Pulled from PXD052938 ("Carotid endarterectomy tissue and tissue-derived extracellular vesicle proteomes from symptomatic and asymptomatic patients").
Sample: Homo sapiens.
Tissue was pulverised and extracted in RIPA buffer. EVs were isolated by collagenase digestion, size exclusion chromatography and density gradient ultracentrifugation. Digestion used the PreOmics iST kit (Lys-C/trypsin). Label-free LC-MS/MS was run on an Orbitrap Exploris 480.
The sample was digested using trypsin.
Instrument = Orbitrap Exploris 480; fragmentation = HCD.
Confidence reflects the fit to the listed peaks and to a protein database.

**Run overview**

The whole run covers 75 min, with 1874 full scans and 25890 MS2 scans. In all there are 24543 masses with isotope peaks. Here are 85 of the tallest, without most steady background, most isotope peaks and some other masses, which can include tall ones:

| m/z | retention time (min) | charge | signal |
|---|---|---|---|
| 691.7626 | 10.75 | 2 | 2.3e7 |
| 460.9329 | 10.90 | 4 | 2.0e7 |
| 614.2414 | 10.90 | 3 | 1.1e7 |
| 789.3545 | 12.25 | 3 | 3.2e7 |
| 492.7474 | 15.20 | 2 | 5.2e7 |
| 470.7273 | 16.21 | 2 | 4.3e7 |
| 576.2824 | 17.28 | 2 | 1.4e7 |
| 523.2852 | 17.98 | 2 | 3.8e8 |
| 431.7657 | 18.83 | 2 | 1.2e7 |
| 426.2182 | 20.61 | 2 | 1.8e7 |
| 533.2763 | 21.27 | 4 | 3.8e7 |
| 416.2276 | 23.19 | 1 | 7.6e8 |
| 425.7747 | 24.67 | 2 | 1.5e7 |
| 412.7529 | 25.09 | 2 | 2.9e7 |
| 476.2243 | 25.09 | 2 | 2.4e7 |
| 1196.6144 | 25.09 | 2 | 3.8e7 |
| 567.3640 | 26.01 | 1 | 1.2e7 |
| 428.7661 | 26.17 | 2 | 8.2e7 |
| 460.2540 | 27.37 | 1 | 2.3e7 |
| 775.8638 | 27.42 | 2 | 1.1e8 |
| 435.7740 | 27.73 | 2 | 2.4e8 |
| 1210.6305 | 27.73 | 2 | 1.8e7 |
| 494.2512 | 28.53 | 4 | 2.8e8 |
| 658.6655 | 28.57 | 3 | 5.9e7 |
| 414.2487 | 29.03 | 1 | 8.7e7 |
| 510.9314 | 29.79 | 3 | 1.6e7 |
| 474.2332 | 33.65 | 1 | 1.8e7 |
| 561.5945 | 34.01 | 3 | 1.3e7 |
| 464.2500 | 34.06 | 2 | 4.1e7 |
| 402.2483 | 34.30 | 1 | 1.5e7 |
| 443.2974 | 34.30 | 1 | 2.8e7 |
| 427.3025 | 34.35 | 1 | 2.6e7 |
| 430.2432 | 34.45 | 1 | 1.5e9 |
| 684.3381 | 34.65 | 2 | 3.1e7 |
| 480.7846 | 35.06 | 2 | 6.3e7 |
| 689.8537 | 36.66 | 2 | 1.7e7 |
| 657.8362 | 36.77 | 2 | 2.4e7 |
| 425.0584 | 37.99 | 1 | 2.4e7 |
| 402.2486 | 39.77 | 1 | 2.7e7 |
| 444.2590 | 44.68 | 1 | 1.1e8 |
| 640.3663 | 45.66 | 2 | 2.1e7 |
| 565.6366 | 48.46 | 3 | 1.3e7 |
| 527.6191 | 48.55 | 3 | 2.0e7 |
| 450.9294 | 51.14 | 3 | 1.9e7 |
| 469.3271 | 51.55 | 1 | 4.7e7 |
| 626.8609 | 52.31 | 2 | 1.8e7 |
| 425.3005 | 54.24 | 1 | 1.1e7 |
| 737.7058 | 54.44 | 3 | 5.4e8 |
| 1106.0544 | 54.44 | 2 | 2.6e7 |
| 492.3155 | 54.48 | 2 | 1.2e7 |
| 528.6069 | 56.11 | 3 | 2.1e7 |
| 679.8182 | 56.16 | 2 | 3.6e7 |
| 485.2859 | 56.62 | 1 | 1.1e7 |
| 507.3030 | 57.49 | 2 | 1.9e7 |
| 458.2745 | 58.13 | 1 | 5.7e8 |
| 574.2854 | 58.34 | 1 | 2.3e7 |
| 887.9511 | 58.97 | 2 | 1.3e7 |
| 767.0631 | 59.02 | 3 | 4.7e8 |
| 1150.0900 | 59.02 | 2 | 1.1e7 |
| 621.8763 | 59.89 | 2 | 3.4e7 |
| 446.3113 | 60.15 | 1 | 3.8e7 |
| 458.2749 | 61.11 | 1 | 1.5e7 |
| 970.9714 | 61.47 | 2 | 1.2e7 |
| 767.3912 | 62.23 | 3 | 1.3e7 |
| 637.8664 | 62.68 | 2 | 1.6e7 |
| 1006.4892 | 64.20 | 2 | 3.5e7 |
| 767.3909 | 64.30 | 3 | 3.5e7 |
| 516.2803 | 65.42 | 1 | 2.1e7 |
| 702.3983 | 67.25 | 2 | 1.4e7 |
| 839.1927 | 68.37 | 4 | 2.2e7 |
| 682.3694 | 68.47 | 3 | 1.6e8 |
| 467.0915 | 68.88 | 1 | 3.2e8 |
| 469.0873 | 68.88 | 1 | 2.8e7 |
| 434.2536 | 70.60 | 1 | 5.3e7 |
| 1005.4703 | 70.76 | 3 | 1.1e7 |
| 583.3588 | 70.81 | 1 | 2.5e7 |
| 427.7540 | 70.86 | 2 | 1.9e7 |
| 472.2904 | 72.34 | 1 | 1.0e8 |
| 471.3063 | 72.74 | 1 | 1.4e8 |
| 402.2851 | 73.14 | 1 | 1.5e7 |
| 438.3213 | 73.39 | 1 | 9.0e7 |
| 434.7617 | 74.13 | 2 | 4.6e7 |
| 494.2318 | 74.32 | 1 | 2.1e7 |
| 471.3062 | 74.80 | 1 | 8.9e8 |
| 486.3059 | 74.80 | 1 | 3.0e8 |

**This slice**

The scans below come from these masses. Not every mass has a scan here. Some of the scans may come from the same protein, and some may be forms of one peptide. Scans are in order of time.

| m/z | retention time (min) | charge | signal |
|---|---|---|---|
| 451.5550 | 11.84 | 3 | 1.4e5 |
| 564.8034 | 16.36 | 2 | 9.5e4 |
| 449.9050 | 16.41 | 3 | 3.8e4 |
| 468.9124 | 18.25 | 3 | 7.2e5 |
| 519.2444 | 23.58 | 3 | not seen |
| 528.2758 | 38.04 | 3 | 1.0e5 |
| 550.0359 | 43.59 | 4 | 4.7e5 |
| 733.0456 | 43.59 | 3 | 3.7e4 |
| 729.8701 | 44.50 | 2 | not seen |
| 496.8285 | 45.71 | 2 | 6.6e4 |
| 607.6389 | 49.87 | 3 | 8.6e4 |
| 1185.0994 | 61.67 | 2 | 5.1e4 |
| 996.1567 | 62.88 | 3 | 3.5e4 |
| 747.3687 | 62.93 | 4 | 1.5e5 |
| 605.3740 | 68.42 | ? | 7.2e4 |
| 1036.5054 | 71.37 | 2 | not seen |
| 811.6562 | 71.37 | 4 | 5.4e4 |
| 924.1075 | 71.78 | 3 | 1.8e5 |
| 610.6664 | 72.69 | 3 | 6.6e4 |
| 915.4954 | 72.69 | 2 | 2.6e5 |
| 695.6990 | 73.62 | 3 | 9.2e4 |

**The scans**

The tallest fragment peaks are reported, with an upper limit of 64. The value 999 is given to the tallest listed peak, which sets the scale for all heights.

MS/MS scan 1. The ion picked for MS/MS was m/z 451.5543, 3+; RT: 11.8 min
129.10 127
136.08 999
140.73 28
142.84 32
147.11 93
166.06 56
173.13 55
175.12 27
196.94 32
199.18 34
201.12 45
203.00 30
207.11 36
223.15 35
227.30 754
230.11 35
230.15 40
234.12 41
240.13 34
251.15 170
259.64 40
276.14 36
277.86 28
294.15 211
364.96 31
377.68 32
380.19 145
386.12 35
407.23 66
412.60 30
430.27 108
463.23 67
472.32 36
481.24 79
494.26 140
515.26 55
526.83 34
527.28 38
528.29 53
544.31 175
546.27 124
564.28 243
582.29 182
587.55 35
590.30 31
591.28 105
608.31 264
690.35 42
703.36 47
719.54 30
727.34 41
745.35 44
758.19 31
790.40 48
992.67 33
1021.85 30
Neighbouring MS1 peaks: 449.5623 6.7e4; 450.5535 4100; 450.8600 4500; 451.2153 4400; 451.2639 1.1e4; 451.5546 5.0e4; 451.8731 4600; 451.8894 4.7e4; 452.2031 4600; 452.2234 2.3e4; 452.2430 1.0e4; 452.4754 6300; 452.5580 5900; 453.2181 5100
Assignments:
147.11	y1+ +K
294.15	y2+ +M[+15.9949]
407.23	y3+ +I
494.26	y4+ +S
608.31	y5+ +N
251.15	b2+ +IH
380.19	b3+ +E
481.24	b4+ +T
582.29	b5+ +T
745.35	b6+ +Y
129.10	y1-H2O+
230.15	y2-CH4SO+
276.14	y2-H2O+
430.27	y4-CH4SO+
544.31	y5-CH4SO+
590.30	y5-H2O+
591.28	y5-NH3+
377.68	y6-NH3++
463.23	b4-H2O+
564.28	b5-H2O+
727.34	b6-H2O+
223.15	a2+
173.13	internal-SI-CO
201.12	internal-SI
136.08	Y immonium
Candidate peptides: {"IHETTYNSIM[+15.9949]K": "99%"}

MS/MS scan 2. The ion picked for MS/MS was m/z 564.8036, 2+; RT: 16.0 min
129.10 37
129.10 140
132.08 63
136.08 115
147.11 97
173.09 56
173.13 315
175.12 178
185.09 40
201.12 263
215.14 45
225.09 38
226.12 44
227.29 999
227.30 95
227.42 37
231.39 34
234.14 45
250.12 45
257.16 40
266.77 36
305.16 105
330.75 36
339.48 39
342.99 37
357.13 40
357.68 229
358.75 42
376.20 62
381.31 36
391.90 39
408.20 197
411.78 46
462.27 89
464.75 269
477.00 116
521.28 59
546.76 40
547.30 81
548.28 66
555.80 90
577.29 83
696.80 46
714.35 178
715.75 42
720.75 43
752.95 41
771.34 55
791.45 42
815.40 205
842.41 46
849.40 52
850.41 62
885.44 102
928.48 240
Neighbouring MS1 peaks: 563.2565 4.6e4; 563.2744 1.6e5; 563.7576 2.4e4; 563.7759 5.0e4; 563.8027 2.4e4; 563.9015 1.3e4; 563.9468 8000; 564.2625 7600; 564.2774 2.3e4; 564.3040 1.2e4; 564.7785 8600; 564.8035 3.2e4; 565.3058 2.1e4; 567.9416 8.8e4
Assignments:
175.12	y1+ +R
462.27	y4+ +SSI
577.29	y5+ +D
714.35	y6+ +H
357.68	y6++
815.40	y7+ +T
408.20	y7++
928.48	y8+ +L
464.75	y8++
521.28	y9++ +I
201.12	b2+ +SI
173.13	a2+
555.80	p-H2O++
215.14	internal-LT
Candidate peptides: {"SILTHDSSIR": "99%"}

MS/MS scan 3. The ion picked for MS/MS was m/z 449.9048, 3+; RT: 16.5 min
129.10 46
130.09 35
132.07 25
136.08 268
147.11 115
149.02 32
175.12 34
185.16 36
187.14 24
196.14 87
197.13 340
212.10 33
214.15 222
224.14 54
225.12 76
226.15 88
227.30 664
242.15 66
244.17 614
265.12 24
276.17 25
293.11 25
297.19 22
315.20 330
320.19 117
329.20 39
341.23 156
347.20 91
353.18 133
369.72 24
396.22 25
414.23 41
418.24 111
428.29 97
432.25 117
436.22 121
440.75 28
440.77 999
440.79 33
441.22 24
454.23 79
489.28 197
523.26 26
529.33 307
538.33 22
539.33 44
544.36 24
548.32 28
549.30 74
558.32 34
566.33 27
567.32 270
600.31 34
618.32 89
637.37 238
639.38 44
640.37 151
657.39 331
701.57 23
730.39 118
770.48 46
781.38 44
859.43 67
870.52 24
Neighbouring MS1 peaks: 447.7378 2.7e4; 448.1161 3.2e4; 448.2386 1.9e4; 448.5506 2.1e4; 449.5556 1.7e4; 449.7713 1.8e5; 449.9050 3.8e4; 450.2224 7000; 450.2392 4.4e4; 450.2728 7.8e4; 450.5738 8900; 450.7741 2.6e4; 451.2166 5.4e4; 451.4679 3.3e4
Assignments:
175.12	y1+ +R
276.17	y2+ +T
347.20	y3+ +A
418.24	y4+ +A
489.28	y5+ +A
618.32	y6+ +E
781.38	y7+ +Y
341.23	b3+ +RLA
567.32	b5+ +PE
730.39	b6+ +Y
859.43	b7+ +E
600.31	y6-H2O+
539.33	a5+
136.08	Y immonium
Candidate peptides: {"RLAPEYEAAATR": "99%"}
Probable co-eluting peptide: QLQTLAPK (2+, m/z 449.77): y1+ 147.11, b2+ 242.15, y2+ 244.17, y3+ 315.20, y4+ 428.29, y5+ 529.33, y6+ 657.39, y7+ 770.48

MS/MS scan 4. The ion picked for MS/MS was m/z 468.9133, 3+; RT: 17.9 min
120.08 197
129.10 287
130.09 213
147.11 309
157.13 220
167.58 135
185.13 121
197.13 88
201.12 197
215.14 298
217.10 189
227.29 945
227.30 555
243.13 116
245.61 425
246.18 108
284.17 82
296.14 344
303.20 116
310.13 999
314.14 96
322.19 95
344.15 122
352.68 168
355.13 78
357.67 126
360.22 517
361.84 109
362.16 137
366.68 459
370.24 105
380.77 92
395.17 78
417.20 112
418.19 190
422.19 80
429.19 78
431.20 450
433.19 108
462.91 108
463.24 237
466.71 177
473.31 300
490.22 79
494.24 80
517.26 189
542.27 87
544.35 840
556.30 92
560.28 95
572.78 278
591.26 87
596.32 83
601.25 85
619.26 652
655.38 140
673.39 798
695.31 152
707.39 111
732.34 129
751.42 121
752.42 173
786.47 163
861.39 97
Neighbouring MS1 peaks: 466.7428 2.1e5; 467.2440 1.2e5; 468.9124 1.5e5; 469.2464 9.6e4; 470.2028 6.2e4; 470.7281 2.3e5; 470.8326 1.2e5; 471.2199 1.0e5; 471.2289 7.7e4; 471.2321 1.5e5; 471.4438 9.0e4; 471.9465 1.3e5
Assignments:
147.11	y1+ +K
246.18	y2+ +V
303.20	y3+ +G
360.22	y4+ +G
473.31	y5+ +L
544.35	y6+ +A
673.39	y7+ +E
786.47	y8+ +L
362.16	b3+ +HSH
433.19	b4+ +A
217.10	b4++
490.22	b5+ +G
245.61	b5++
619.26	b6+ +E
310.13	b6++
732.34	b7+ +L
366.68	b7++
861.39	b8+ +E
431.20	b8++
466.71	b9++ +A
129.10	y1-H2O+
130.09	y1-NH3+
655.38	y7-H2O+
344.15	b3-H2O+
601.25	b6-H2O+
357.67	b7-H2O++
422.19	b8-H2O++
591.26	a6+
462.91	p-H2O+++
157.13	internal-AL-CO
185.13	internal-AL
215.14	internal-EL-CO
243.13	internal-EL
296.14	internal-SHA
395.17	internal-HAGE
Candidate peptides: {"HSHAGELEALGGVK": "99%"}

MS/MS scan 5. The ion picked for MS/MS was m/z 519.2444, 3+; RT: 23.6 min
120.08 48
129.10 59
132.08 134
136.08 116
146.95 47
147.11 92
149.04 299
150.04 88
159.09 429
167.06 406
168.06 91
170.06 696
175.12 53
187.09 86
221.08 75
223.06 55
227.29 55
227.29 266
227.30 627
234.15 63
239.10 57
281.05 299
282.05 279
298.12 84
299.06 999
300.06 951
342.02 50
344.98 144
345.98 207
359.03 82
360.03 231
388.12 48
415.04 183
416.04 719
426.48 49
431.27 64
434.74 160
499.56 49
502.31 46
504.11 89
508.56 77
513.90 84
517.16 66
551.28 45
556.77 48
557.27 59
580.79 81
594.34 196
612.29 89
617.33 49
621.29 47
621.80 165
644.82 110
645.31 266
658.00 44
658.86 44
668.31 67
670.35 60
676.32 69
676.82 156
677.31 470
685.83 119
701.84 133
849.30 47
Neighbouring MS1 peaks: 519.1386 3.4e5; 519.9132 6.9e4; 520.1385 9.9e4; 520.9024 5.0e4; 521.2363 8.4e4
Assignments:
147.11	y1+ +K
431.27	y3+ +RQ
594.34	y4+ +Y
556.77	y8++
621.29	y9++ +E
849.30	b6+
129.10	y1-H2O+
612.29	y9-H2O++
676.32	y10-H2O++
676.82	y10-NH3++
298.12	b2-NH3+
136.08	Y immonium
159.09	W immonium
557.27	y8++ isotope
Candidate peptides: {"WQEEM[+15.9949]ELYRQK": "90%"}

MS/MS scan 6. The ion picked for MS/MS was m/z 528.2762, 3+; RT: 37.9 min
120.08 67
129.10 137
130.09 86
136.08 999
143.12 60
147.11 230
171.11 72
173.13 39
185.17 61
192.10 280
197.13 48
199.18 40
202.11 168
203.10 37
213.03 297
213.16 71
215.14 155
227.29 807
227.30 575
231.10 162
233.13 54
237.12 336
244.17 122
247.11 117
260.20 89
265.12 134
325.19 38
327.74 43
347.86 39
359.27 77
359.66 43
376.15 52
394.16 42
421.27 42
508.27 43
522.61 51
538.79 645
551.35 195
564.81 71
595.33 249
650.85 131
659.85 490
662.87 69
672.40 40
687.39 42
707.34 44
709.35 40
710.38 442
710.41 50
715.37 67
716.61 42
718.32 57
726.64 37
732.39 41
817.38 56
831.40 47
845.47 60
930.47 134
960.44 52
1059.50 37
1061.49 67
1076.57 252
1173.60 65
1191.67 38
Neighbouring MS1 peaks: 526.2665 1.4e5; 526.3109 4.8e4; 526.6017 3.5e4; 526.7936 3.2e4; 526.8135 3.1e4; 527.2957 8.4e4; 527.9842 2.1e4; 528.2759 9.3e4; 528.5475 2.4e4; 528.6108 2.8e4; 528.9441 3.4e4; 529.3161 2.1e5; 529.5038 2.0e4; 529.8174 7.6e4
Assignments:
147.11	y1+ +K
260.20	y2+ +L
359.27	y3+ +V
1076.57	y9+
538.79	y9++
595.33	y10++ +L
659.85	y11++ +E
710.38	y12++ +T
265.12	b2+ +YT
394.16	b3+ +E
129.10	y1-H2O+
130.09	y1-NH3+
650.85	y11-H2O++
247.11	b2-H2O+
376.15	b3-H2O+
237.12	a2+
185.17	internal-VL-CO
203.10	internal-TE-CO
213.16	internal-VL
231.10	internal-TE
718.32	internal-PYGRED
136.08	Y immonium
Candidate peptides: {"YTELPYGREDVLK": "99%"}

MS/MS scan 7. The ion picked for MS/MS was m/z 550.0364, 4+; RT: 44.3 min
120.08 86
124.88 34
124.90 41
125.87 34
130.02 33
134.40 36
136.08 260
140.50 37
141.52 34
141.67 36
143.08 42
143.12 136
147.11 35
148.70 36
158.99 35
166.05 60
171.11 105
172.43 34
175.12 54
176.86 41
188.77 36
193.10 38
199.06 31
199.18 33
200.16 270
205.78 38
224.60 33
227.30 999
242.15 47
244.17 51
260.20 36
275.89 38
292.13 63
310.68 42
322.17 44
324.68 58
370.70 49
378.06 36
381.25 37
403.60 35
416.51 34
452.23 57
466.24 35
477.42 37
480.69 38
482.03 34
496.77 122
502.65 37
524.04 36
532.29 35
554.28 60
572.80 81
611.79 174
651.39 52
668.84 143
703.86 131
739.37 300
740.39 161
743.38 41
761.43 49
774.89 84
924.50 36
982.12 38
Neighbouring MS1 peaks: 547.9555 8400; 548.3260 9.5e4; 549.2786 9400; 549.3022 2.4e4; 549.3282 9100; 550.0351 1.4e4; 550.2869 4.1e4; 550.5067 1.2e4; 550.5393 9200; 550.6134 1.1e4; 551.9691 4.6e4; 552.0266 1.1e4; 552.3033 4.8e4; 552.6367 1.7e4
Assignments:
175.12	y1+ +R
322.17	y5++
740.39	y6+ +P
370.70	y6++
572.80	y10++
452.23	b4+
324.68	b6++ +VP
761.43	b7+ +I
136.08	Y immonium
Candidate peptides: {"VTHNVPIYEGYALPHAIM[+15.9949]R": "85%", "something else": "15%"}

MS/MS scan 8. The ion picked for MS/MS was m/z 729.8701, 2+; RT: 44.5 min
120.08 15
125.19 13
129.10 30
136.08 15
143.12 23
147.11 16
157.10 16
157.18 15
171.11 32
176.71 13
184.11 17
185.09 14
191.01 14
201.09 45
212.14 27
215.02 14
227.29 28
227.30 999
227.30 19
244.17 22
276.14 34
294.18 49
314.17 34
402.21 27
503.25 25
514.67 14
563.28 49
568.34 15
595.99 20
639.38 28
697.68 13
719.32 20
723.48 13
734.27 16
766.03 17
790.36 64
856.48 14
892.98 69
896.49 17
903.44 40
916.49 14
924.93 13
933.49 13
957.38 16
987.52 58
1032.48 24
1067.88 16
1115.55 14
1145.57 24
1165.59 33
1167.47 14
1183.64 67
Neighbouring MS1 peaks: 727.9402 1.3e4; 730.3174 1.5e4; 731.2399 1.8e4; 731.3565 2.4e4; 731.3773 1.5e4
Assignments:
147.11	y1+ +K
503.25	y5+
719.32	y7+ +DT
790.36	y8+ +A
903.44	y9+ +I
1032.48	y10+ +E
1145.57	y11+ +L
201.09	b2+ +AE
314.17	b3+ +I
129.10	y1-H2O+
Candidate peptides: {"AEILEIADTPSGDK": "90%"}

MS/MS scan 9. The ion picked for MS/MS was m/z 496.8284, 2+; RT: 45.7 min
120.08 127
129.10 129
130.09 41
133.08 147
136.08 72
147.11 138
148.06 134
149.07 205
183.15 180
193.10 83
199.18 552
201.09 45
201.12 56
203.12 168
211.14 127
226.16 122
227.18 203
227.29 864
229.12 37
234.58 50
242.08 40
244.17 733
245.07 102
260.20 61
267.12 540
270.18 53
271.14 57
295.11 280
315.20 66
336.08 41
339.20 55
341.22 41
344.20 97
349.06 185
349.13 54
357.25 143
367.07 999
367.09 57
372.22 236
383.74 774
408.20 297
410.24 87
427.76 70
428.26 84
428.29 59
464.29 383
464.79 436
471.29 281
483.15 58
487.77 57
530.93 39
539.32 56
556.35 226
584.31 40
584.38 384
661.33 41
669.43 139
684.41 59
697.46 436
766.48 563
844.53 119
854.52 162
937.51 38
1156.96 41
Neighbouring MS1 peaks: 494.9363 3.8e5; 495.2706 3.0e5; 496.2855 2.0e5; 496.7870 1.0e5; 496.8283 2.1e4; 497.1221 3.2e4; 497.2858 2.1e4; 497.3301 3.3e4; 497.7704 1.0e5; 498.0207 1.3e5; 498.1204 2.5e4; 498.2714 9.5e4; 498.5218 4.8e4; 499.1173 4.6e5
Assignments:
147.11	y1+ +K
260.20	y2+ +L
357.25	y3+ +P
428.29	y4+ +A
556.35	y5+ +Q
669.43	y6+ +L
766.48	y7+ +P
383.74	y7++
227.18	b2+ +LI
129.10	y1-H2O+
130.09	y1-NH3+
539.32	y5-NH3+
199.18	a2+
339.20	internal-PLQ
410.24	internal-PLQA
Candidate peptides: {"LIPLQAPLK": "99%"}

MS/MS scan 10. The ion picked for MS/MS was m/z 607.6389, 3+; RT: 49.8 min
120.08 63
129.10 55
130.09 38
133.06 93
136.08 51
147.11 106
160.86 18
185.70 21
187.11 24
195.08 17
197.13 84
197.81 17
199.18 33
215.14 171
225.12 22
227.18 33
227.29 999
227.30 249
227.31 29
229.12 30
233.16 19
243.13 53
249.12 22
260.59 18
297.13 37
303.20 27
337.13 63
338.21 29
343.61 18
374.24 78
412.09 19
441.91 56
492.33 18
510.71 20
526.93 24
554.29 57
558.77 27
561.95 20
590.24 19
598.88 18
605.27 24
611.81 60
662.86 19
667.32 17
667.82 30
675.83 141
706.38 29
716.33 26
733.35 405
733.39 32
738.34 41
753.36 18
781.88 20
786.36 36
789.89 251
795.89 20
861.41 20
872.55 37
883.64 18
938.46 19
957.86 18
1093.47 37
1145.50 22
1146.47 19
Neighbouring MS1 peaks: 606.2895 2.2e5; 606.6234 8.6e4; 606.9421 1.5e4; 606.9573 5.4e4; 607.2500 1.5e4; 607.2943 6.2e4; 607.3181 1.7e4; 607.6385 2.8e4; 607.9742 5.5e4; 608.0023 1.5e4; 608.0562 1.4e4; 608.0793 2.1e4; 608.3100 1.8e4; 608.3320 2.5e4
Assignments:
147.11	y1+ +K
303.20	y3+ +GV
374.24	y4+ +A
554.29	y10++
611.81	y11++ +D
675.83	y12++ +Q
733.35	y13++ +D
789.89	y14++ +I
526.93	y14+++
243.13	b2+ +EL
129.10	y1-H2O+
130.09	y1-NH3+
667.32	y12-NH3++
225.12	b2-H2O+
338.21	b3-H2O+
215.14	a2+
136.08	Y immonium
Candidate peptides: {"ELIDQDARDLYDAGVK": "99%"}

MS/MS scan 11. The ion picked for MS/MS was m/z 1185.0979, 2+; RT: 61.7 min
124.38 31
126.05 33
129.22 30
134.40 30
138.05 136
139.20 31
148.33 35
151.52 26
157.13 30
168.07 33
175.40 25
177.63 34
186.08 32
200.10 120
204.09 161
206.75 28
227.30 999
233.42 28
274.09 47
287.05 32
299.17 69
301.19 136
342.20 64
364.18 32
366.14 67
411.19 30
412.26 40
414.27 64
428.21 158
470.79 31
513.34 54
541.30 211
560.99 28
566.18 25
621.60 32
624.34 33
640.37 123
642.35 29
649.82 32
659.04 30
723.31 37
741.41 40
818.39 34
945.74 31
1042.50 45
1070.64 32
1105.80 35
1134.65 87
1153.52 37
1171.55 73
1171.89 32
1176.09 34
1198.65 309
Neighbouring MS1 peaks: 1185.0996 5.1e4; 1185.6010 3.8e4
Assignments:
301.19	y3+ +GPK
414.27	y4+ +L
513.34	y5+ +V
1198.65	y11+
200.10	b2+ +AQ
299.17	b3+ +V
428.21	b4+ +E
541.30	b5+ +I
640.37	b6+ +V
741.41	b7+ +T
1042.50	b10+ +DGE
1171.55	b11+ +E
1134.65	y11-CH4SO+
411.19	b4-NH3+
1176.09	p-H2O++
342.20	internal-VEI
Candidate peptides: {"AQVEIVTDGEEPAEM[+15.9949]IQVLGPK": "90%", "AQVEIVTDGEEP[+15.9949]AEMIQVLGPK": "10%"}

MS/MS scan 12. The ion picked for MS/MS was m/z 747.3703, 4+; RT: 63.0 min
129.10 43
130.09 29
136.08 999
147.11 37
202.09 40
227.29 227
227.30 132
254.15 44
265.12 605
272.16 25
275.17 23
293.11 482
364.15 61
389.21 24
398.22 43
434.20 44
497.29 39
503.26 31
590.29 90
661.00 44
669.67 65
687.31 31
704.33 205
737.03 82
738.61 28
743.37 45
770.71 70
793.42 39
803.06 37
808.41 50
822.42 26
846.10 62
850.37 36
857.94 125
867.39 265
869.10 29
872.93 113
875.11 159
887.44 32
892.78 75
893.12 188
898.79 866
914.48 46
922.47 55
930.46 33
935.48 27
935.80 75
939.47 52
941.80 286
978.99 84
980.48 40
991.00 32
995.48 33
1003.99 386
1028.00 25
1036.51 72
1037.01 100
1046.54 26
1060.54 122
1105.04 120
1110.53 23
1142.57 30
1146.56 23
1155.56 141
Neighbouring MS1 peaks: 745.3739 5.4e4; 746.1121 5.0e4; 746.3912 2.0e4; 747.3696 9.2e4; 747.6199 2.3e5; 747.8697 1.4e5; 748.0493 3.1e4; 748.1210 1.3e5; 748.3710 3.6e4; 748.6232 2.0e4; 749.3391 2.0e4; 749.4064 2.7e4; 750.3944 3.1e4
Assignments:
147.11	y1+ +K
275.17	y2+ +Q
389.21	y3+ +N
503.26	y4+ +N
590.29	y5+ +S
704.33	y6+ +N
867.39	y7+ +Y
434.20	y7++
980.48	y8+ +I
935.48	y15++
978.99	y16++ +S
1036.51	y17++ +D
1105.04	y18++ +H
737.03	y18+++
1155.56	y19++ +T
770.71	y19+++
808.41	y20+++ +L
846.10	y21+++ +I
875.11	y22+++ +S
898.79	y23+++ +A
941.80	y24+++ +E
293.11	b2+ +YE
364.15	b3+ +A
939.47	b16++
1003.99	b17++ +E
669.67	b17+++
1060.54	b18++ +I
129.10	y1-H2O+
130.09	y1-NH3+
687.31	y6-NH3+
850.37	y7-NH3+
1028.00	y17-NH3++
1146.56	y19-H2O++
930.46	b16-H2O++
995.48	b17-NH3++
265.12	a2+
254.15	internal-ASI-H2O
272.16	internal-ASI
136.08	Y immonium
1037.01	y17++ isotope
Candidate peptides: {"YEASILTHDSSIRYLQEIYNSNNQK": "99%"}

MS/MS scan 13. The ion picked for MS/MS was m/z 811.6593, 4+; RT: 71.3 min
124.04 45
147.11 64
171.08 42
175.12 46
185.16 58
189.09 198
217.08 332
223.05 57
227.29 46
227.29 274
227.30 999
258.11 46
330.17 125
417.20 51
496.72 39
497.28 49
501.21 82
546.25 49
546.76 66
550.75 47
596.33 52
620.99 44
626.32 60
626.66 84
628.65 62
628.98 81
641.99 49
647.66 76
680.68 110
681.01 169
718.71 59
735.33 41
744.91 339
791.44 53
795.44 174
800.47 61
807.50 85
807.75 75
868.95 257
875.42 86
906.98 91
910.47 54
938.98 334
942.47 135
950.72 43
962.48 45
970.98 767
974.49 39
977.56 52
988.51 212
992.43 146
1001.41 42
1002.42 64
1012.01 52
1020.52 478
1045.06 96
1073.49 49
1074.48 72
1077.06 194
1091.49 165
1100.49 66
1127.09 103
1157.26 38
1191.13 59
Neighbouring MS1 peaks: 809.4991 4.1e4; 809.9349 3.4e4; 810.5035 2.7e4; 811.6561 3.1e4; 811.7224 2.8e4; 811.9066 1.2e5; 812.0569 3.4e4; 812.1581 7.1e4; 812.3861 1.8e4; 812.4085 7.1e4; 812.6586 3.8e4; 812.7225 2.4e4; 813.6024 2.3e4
Assignments:
175.12	y1+ +R
800.47	y6+
596.33	y9++ +LYD
744.91	y12++ +PTV
795.44	y13++ +T
868.95	y14++ +M[+15.9949]
942.47	y15++ +M[+15.9949]
628.65	y15+++
970.98	y16++ +G
647.66	y16+++
1020.52	y17++ +V
680.68	y17+++
1077.06	y18++ +I
217.08	b2+ +SE
330.17	b3+ +L
417.20	b4+ +S
735.33	b7+ +GNF
992.43	b9+ +EQ
1091.49	b10+ +V
910.47	y15-CH4SO++
938.98	y16-CH4SO++
962.48	y16-NH3++
988.51	y17-CH4SO++
1012.01	y17-NH3++
1045.06	y18-CH4SO++
1073.49	b10-H2O+
1074.48	b10-NH3+
189.09	a2+
258.11	internal-EQ
628.98	y15+++ isotope
681.01	y17+++ isotope
Candidate peptides: {"SELSGNFEQVIVGM[+15.9949]M[+15.9949]TPTVLYDVQELRR": "99%"}

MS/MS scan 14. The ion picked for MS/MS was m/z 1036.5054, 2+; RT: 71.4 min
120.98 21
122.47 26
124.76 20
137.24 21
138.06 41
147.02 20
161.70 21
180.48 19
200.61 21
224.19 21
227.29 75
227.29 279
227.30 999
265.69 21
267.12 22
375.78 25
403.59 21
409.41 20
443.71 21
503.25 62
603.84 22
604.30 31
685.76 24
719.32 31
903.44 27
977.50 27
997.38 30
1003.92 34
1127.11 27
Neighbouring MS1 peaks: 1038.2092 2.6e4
Against scan 8, the neutral mass is about 613.27 Da heavier. The peaks in common include scan 8's y5+, y7+ and y9+.
Assignments:
503.25	y5+
604.30	y6+ +T
719.32	y7+ +D
903.44	y9+ +IA
Candidate peptides: {"EDAQVAAEILEIADTPSGDK": "60%", "something else": "40%"}

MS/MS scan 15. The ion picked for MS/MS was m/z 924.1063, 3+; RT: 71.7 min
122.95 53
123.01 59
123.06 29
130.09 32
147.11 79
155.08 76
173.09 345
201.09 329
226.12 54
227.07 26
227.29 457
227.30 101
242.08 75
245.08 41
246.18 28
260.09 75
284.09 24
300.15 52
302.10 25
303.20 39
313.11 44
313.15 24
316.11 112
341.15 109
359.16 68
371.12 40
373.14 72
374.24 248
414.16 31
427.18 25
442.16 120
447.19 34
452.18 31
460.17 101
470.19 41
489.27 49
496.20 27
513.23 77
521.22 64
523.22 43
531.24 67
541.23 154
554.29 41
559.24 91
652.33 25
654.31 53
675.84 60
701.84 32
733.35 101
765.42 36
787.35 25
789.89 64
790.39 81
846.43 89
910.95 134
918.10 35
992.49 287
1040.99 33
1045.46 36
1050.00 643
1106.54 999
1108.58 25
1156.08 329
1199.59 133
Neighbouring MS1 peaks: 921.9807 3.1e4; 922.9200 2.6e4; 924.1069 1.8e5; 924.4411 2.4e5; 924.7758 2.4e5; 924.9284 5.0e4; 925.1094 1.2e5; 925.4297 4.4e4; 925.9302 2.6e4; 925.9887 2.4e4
Relative to scan 10, this peptide measures about 949.40 Da heavier. Shared peaks include scan 10's y1+, y3+, y4+, y10++, y12++, y13++ and y14++.
Assignments:
147.11	y1+ +K
246.18	y2+ +V
303.20	y3+ +G
374.24	y4+ +A
489.27	y5+ +D
652.33	y6+ +Y
765.42	y7+ +L
554.29	y10++ +ARD
675.84	y12++ +QD
733.35	y13++ +D
789.89	y14++ +I
846.43	y15++ +L
910.95	y16++ +E
992.49	y17++ +Y
1050.00	y18++ +D
1106.54	y19++ +I
1156.08	y20++ +V
1199.59	y21++ +S
201.09	b2+ +AE
316.11	b3+ +D
373.14	b4+ +G
460.17	b5+ +S
559.24	b6+ +V
787.35	b8+ +ID
130.09	y1-NH3+
1040.99	y18-H2O++
442.16	b5-H2O+
541.23	b6-H2O+
654.31	b7-H2O+
173.09	a2+
531.24	a6+
918.10	p-H2O+++
227.07	internal-ED-H2O
242.08	internal-DGS-H2O
245.08	internal-ED
260.09	internal-DGS
284.09	internal-EDG-H2O
302.10	internal-EDG
359.16	internal-DGSV
521.22	internal-IDYE
790.39	y14++ isotope
Candidate peptides: {"AEDGSVIDYELIDQDARDLYDAGVK": "99%"}

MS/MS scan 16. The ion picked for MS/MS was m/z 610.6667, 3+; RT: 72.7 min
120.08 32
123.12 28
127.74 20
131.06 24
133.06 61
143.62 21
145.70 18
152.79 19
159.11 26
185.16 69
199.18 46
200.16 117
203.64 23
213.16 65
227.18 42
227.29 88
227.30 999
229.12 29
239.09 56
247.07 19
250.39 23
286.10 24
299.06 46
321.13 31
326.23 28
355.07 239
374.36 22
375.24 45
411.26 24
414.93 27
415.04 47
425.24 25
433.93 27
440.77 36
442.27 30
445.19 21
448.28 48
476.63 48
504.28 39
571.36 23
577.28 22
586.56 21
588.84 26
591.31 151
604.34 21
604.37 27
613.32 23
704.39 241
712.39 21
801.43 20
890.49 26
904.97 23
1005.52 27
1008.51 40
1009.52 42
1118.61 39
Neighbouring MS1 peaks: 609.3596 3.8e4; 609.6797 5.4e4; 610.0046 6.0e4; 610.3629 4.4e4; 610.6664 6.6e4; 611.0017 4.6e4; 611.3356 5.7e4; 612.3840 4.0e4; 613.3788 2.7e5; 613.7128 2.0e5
Assignments:
375.24	y3+ +SLR
504.28	y4+ +E
591.31	y5+ +S
704.39	y6+ +L
890.49	y8+ +SV
1005.52	y9+ +D
1118.61	y10+ +L
213.16	b2+ +VL
613.32	b6+
712.39	b7+ +V
1009.52	b10-H2O+
185.16	a2+
425.24	internal-PVLD
Candidate peptides: {"VLDSTPVLDSVLSESLR": "99%"}

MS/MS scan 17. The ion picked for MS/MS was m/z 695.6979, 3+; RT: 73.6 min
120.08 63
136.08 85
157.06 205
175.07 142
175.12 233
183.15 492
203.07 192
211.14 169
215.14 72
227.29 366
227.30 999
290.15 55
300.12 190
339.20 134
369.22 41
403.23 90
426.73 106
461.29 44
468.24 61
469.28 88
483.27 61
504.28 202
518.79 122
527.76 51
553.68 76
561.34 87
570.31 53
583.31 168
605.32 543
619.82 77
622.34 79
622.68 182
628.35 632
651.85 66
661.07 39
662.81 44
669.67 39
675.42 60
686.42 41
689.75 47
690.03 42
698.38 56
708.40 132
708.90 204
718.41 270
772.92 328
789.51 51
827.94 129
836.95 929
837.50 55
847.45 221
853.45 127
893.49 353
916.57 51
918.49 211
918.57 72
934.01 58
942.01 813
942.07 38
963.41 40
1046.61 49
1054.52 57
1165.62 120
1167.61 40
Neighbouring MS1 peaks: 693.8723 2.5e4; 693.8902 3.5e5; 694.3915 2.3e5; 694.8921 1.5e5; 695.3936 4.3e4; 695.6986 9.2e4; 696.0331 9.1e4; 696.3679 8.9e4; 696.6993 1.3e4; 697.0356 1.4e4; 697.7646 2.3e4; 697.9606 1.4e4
Assignments:
175.12	y1+ +R
290.15	y2+ +D
403.23	y3+ +L
504.28	y4+ +T
605.32	y5+ +T
718.41	y6+ +I
847.45	y7+ +E
918.49	y8+ +A
651.85	y11++ +RDL
708.40	y12++ +I
772.92	y13++ +E
836.95	y14++ +Q
893.49	y15++ +I
942.01	y16++ +P
628.35	y16+++
203.07	b2+ +SD
300.12	b3+ +P
1054.52	b9+
527.76	b9++
619.82	b11++ +LA
827.94	y14-H2O++
175.07	a2+
690.03	p-NH3+++
183.15	internal-PI-CO
211.14	internal-PI
215.14	internal-IT
339.20	internal-PIQ
468.24	internal-PIQE
708.90	y12++ isotope
Candidate peptides: {"SDPIQEIRDLAEITTLDR": "99%"}

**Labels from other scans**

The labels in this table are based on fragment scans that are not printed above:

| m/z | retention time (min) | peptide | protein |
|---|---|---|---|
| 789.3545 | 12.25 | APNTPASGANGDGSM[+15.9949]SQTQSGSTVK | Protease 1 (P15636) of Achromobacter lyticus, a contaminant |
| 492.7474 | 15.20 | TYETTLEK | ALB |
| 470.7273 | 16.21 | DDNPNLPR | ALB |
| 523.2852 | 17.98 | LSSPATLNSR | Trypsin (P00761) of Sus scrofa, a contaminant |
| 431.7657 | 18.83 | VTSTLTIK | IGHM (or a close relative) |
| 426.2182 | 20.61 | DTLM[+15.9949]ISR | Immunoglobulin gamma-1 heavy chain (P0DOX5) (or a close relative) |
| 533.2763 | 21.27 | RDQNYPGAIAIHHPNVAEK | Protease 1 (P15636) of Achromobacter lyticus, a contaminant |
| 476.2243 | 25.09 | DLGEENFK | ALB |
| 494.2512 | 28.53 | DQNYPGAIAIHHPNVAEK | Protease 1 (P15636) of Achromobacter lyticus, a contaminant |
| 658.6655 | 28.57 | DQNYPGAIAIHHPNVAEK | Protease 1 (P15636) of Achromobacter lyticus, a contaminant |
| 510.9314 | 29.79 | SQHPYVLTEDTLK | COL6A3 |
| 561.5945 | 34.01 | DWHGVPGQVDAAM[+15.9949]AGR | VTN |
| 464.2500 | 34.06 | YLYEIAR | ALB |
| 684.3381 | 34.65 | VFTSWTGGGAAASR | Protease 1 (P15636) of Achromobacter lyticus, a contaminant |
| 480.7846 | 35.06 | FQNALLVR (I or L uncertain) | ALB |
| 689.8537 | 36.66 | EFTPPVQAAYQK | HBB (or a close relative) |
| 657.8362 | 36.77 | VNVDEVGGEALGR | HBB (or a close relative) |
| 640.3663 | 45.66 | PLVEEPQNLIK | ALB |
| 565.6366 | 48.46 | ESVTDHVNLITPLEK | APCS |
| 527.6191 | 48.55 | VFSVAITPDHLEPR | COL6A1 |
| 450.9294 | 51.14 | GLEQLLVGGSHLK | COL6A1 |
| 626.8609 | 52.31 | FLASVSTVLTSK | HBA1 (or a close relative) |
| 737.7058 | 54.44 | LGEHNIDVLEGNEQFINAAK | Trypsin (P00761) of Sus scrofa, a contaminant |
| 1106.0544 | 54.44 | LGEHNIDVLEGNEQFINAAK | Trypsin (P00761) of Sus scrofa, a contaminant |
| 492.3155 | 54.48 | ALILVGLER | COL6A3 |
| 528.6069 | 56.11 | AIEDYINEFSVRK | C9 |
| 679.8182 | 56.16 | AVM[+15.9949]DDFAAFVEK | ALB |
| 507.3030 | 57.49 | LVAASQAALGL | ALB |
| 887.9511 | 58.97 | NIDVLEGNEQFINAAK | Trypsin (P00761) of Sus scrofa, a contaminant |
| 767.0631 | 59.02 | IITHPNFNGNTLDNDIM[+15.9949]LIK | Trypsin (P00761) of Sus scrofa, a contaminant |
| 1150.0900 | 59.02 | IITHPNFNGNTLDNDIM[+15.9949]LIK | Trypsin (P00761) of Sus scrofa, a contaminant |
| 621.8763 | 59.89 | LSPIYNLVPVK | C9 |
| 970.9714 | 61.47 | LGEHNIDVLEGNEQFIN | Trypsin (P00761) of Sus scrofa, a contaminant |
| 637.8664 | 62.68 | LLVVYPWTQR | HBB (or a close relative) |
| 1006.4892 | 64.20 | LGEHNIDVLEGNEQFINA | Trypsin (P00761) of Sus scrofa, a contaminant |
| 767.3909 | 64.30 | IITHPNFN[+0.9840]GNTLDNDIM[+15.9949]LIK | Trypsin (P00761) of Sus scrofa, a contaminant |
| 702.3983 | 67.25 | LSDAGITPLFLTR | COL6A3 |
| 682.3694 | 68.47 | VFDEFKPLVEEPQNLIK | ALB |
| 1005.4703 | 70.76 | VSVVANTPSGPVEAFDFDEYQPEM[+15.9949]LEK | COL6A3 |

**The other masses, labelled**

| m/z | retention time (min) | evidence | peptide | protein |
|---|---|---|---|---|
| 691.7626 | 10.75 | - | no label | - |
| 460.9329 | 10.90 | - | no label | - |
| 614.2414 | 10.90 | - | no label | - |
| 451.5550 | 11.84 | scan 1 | IHETTYNSIM[+15.9949]K | ACTA2 (or a close relative) |
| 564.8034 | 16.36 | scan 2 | SILTHDSSIR | FGG |
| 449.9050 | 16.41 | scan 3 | RLAPEYEAAATR | PDIA3 |
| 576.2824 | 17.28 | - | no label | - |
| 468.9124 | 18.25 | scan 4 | HSHAGELEALGGVK | SLC4A1 |
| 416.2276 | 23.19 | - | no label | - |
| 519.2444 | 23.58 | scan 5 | WQEEM[+15.9949]ELYRQK | APOA1 |
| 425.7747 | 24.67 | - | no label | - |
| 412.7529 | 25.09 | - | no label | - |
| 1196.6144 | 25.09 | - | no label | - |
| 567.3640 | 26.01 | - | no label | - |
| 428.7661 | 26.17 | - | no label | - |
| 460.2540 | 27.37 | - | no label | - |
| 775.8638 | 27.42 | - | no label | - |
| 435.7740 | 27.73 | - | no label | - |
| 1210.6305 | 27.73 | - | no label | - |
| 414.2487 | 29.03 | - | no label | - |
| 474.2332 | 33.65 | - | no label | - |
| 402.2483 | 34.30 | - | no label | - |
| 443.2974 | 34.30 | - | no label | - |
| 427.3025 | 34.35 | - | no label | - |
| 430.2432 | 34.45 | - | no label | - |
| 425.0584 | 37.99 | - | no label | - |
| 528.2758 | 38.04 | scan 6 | YTELPYGREDVLK | CTSS |
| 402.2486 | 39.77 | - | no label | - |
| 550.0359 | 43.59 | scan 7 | VTHNVPIYEGYALPHAIM[+15.9949]R | ACTA2 (or a close relative) |
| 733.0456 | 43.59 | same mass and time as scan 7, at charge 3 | VTHNVPIYEGYALPHAIM[+15.9949]R | ACTA2 (or a close relative) |
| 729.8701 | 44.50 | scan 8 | AEILEIADTPSGDK | ANXA6 |
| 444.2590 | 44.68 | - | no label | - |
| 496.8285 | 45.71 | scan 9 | LIPLQAPLK | PLTP |
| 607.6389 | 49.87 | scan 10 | ELIDQDARDLYDAGVK | ANXA2 |
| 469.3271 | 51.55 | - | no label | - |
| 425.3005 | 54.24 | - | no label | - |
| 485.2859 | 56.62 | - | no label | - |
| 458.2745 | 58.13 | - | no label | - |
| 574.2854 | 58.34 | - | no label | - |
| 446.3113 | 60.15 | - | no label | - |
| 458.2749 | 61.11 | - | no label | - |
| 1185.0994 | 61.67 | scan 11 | AQVEIVTDGEEPAEM[+15.9949]IQVLGPK (site uncertain) | CAPG |
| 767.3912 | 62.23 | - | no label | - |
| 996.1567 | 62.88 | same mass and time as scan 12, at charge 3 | YEASILTHDSSIRYLQEIYNSNNQK | FGG |
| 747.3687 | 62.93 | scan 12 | YEASILTHDSSIRYLQEIYNSNNQK | FGG |
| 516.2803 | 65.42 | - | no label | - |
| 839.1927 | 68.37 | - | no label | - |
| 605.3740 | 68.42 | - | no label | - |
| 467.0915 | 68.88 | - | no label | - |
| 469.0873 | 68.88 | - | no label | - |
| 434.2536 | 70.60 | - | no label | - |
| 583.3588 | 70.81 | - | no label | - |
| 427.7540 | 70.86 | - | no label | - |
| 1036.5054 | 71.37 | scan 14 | EDAQVAAEILEIADTPSGDK (uncertain) | ANXA6, if the peptide is right |
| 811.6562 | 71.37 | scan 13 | SELSGNFEQVIVGM[+15.9949]M[+15.9949]TPTVLYDVQELRR | ANXA4 |
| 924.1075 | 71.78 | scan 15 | AEDGSVIDYELIDQDARDLYDAGVK | ANXA2 |
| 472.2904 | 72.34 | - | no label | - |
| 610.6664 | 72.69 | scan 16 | VLDSTPVLDSVLSESLR | PTGIS |
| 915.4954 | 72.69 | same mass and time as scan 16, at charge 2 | VLDSTPVLDSVLSESLR | PTGIS |
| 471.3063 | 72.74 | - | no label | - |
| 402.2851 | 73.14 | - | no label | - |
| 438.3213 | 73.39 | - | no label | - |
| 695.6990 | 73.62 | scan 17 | SDPIQEIRDLAEITTLDR | ERP44 |
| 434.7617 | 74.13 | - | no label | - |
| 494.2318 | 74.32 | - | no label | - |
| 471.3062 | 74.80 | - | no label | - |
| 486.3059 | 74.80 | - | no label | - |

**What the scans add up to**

- Scans 1 and 7: 2 peptides of Actin, aortic smooth muscle (ACTA2, P62736). These scans cover residues 161-179 and 276-286 of its 377 residues. Each could also come from a close relative.
- Scans 2 and 12: 2 peptides of Fibrinogen gamma chain (FGG, P02679). These scans cover residues 122-146 of its 453 residues.
- Scans 10 and 15: 2 peptides of Annexin A2 (ANXA2, P07355). These scans cover residues 180-204 of its 339 residues.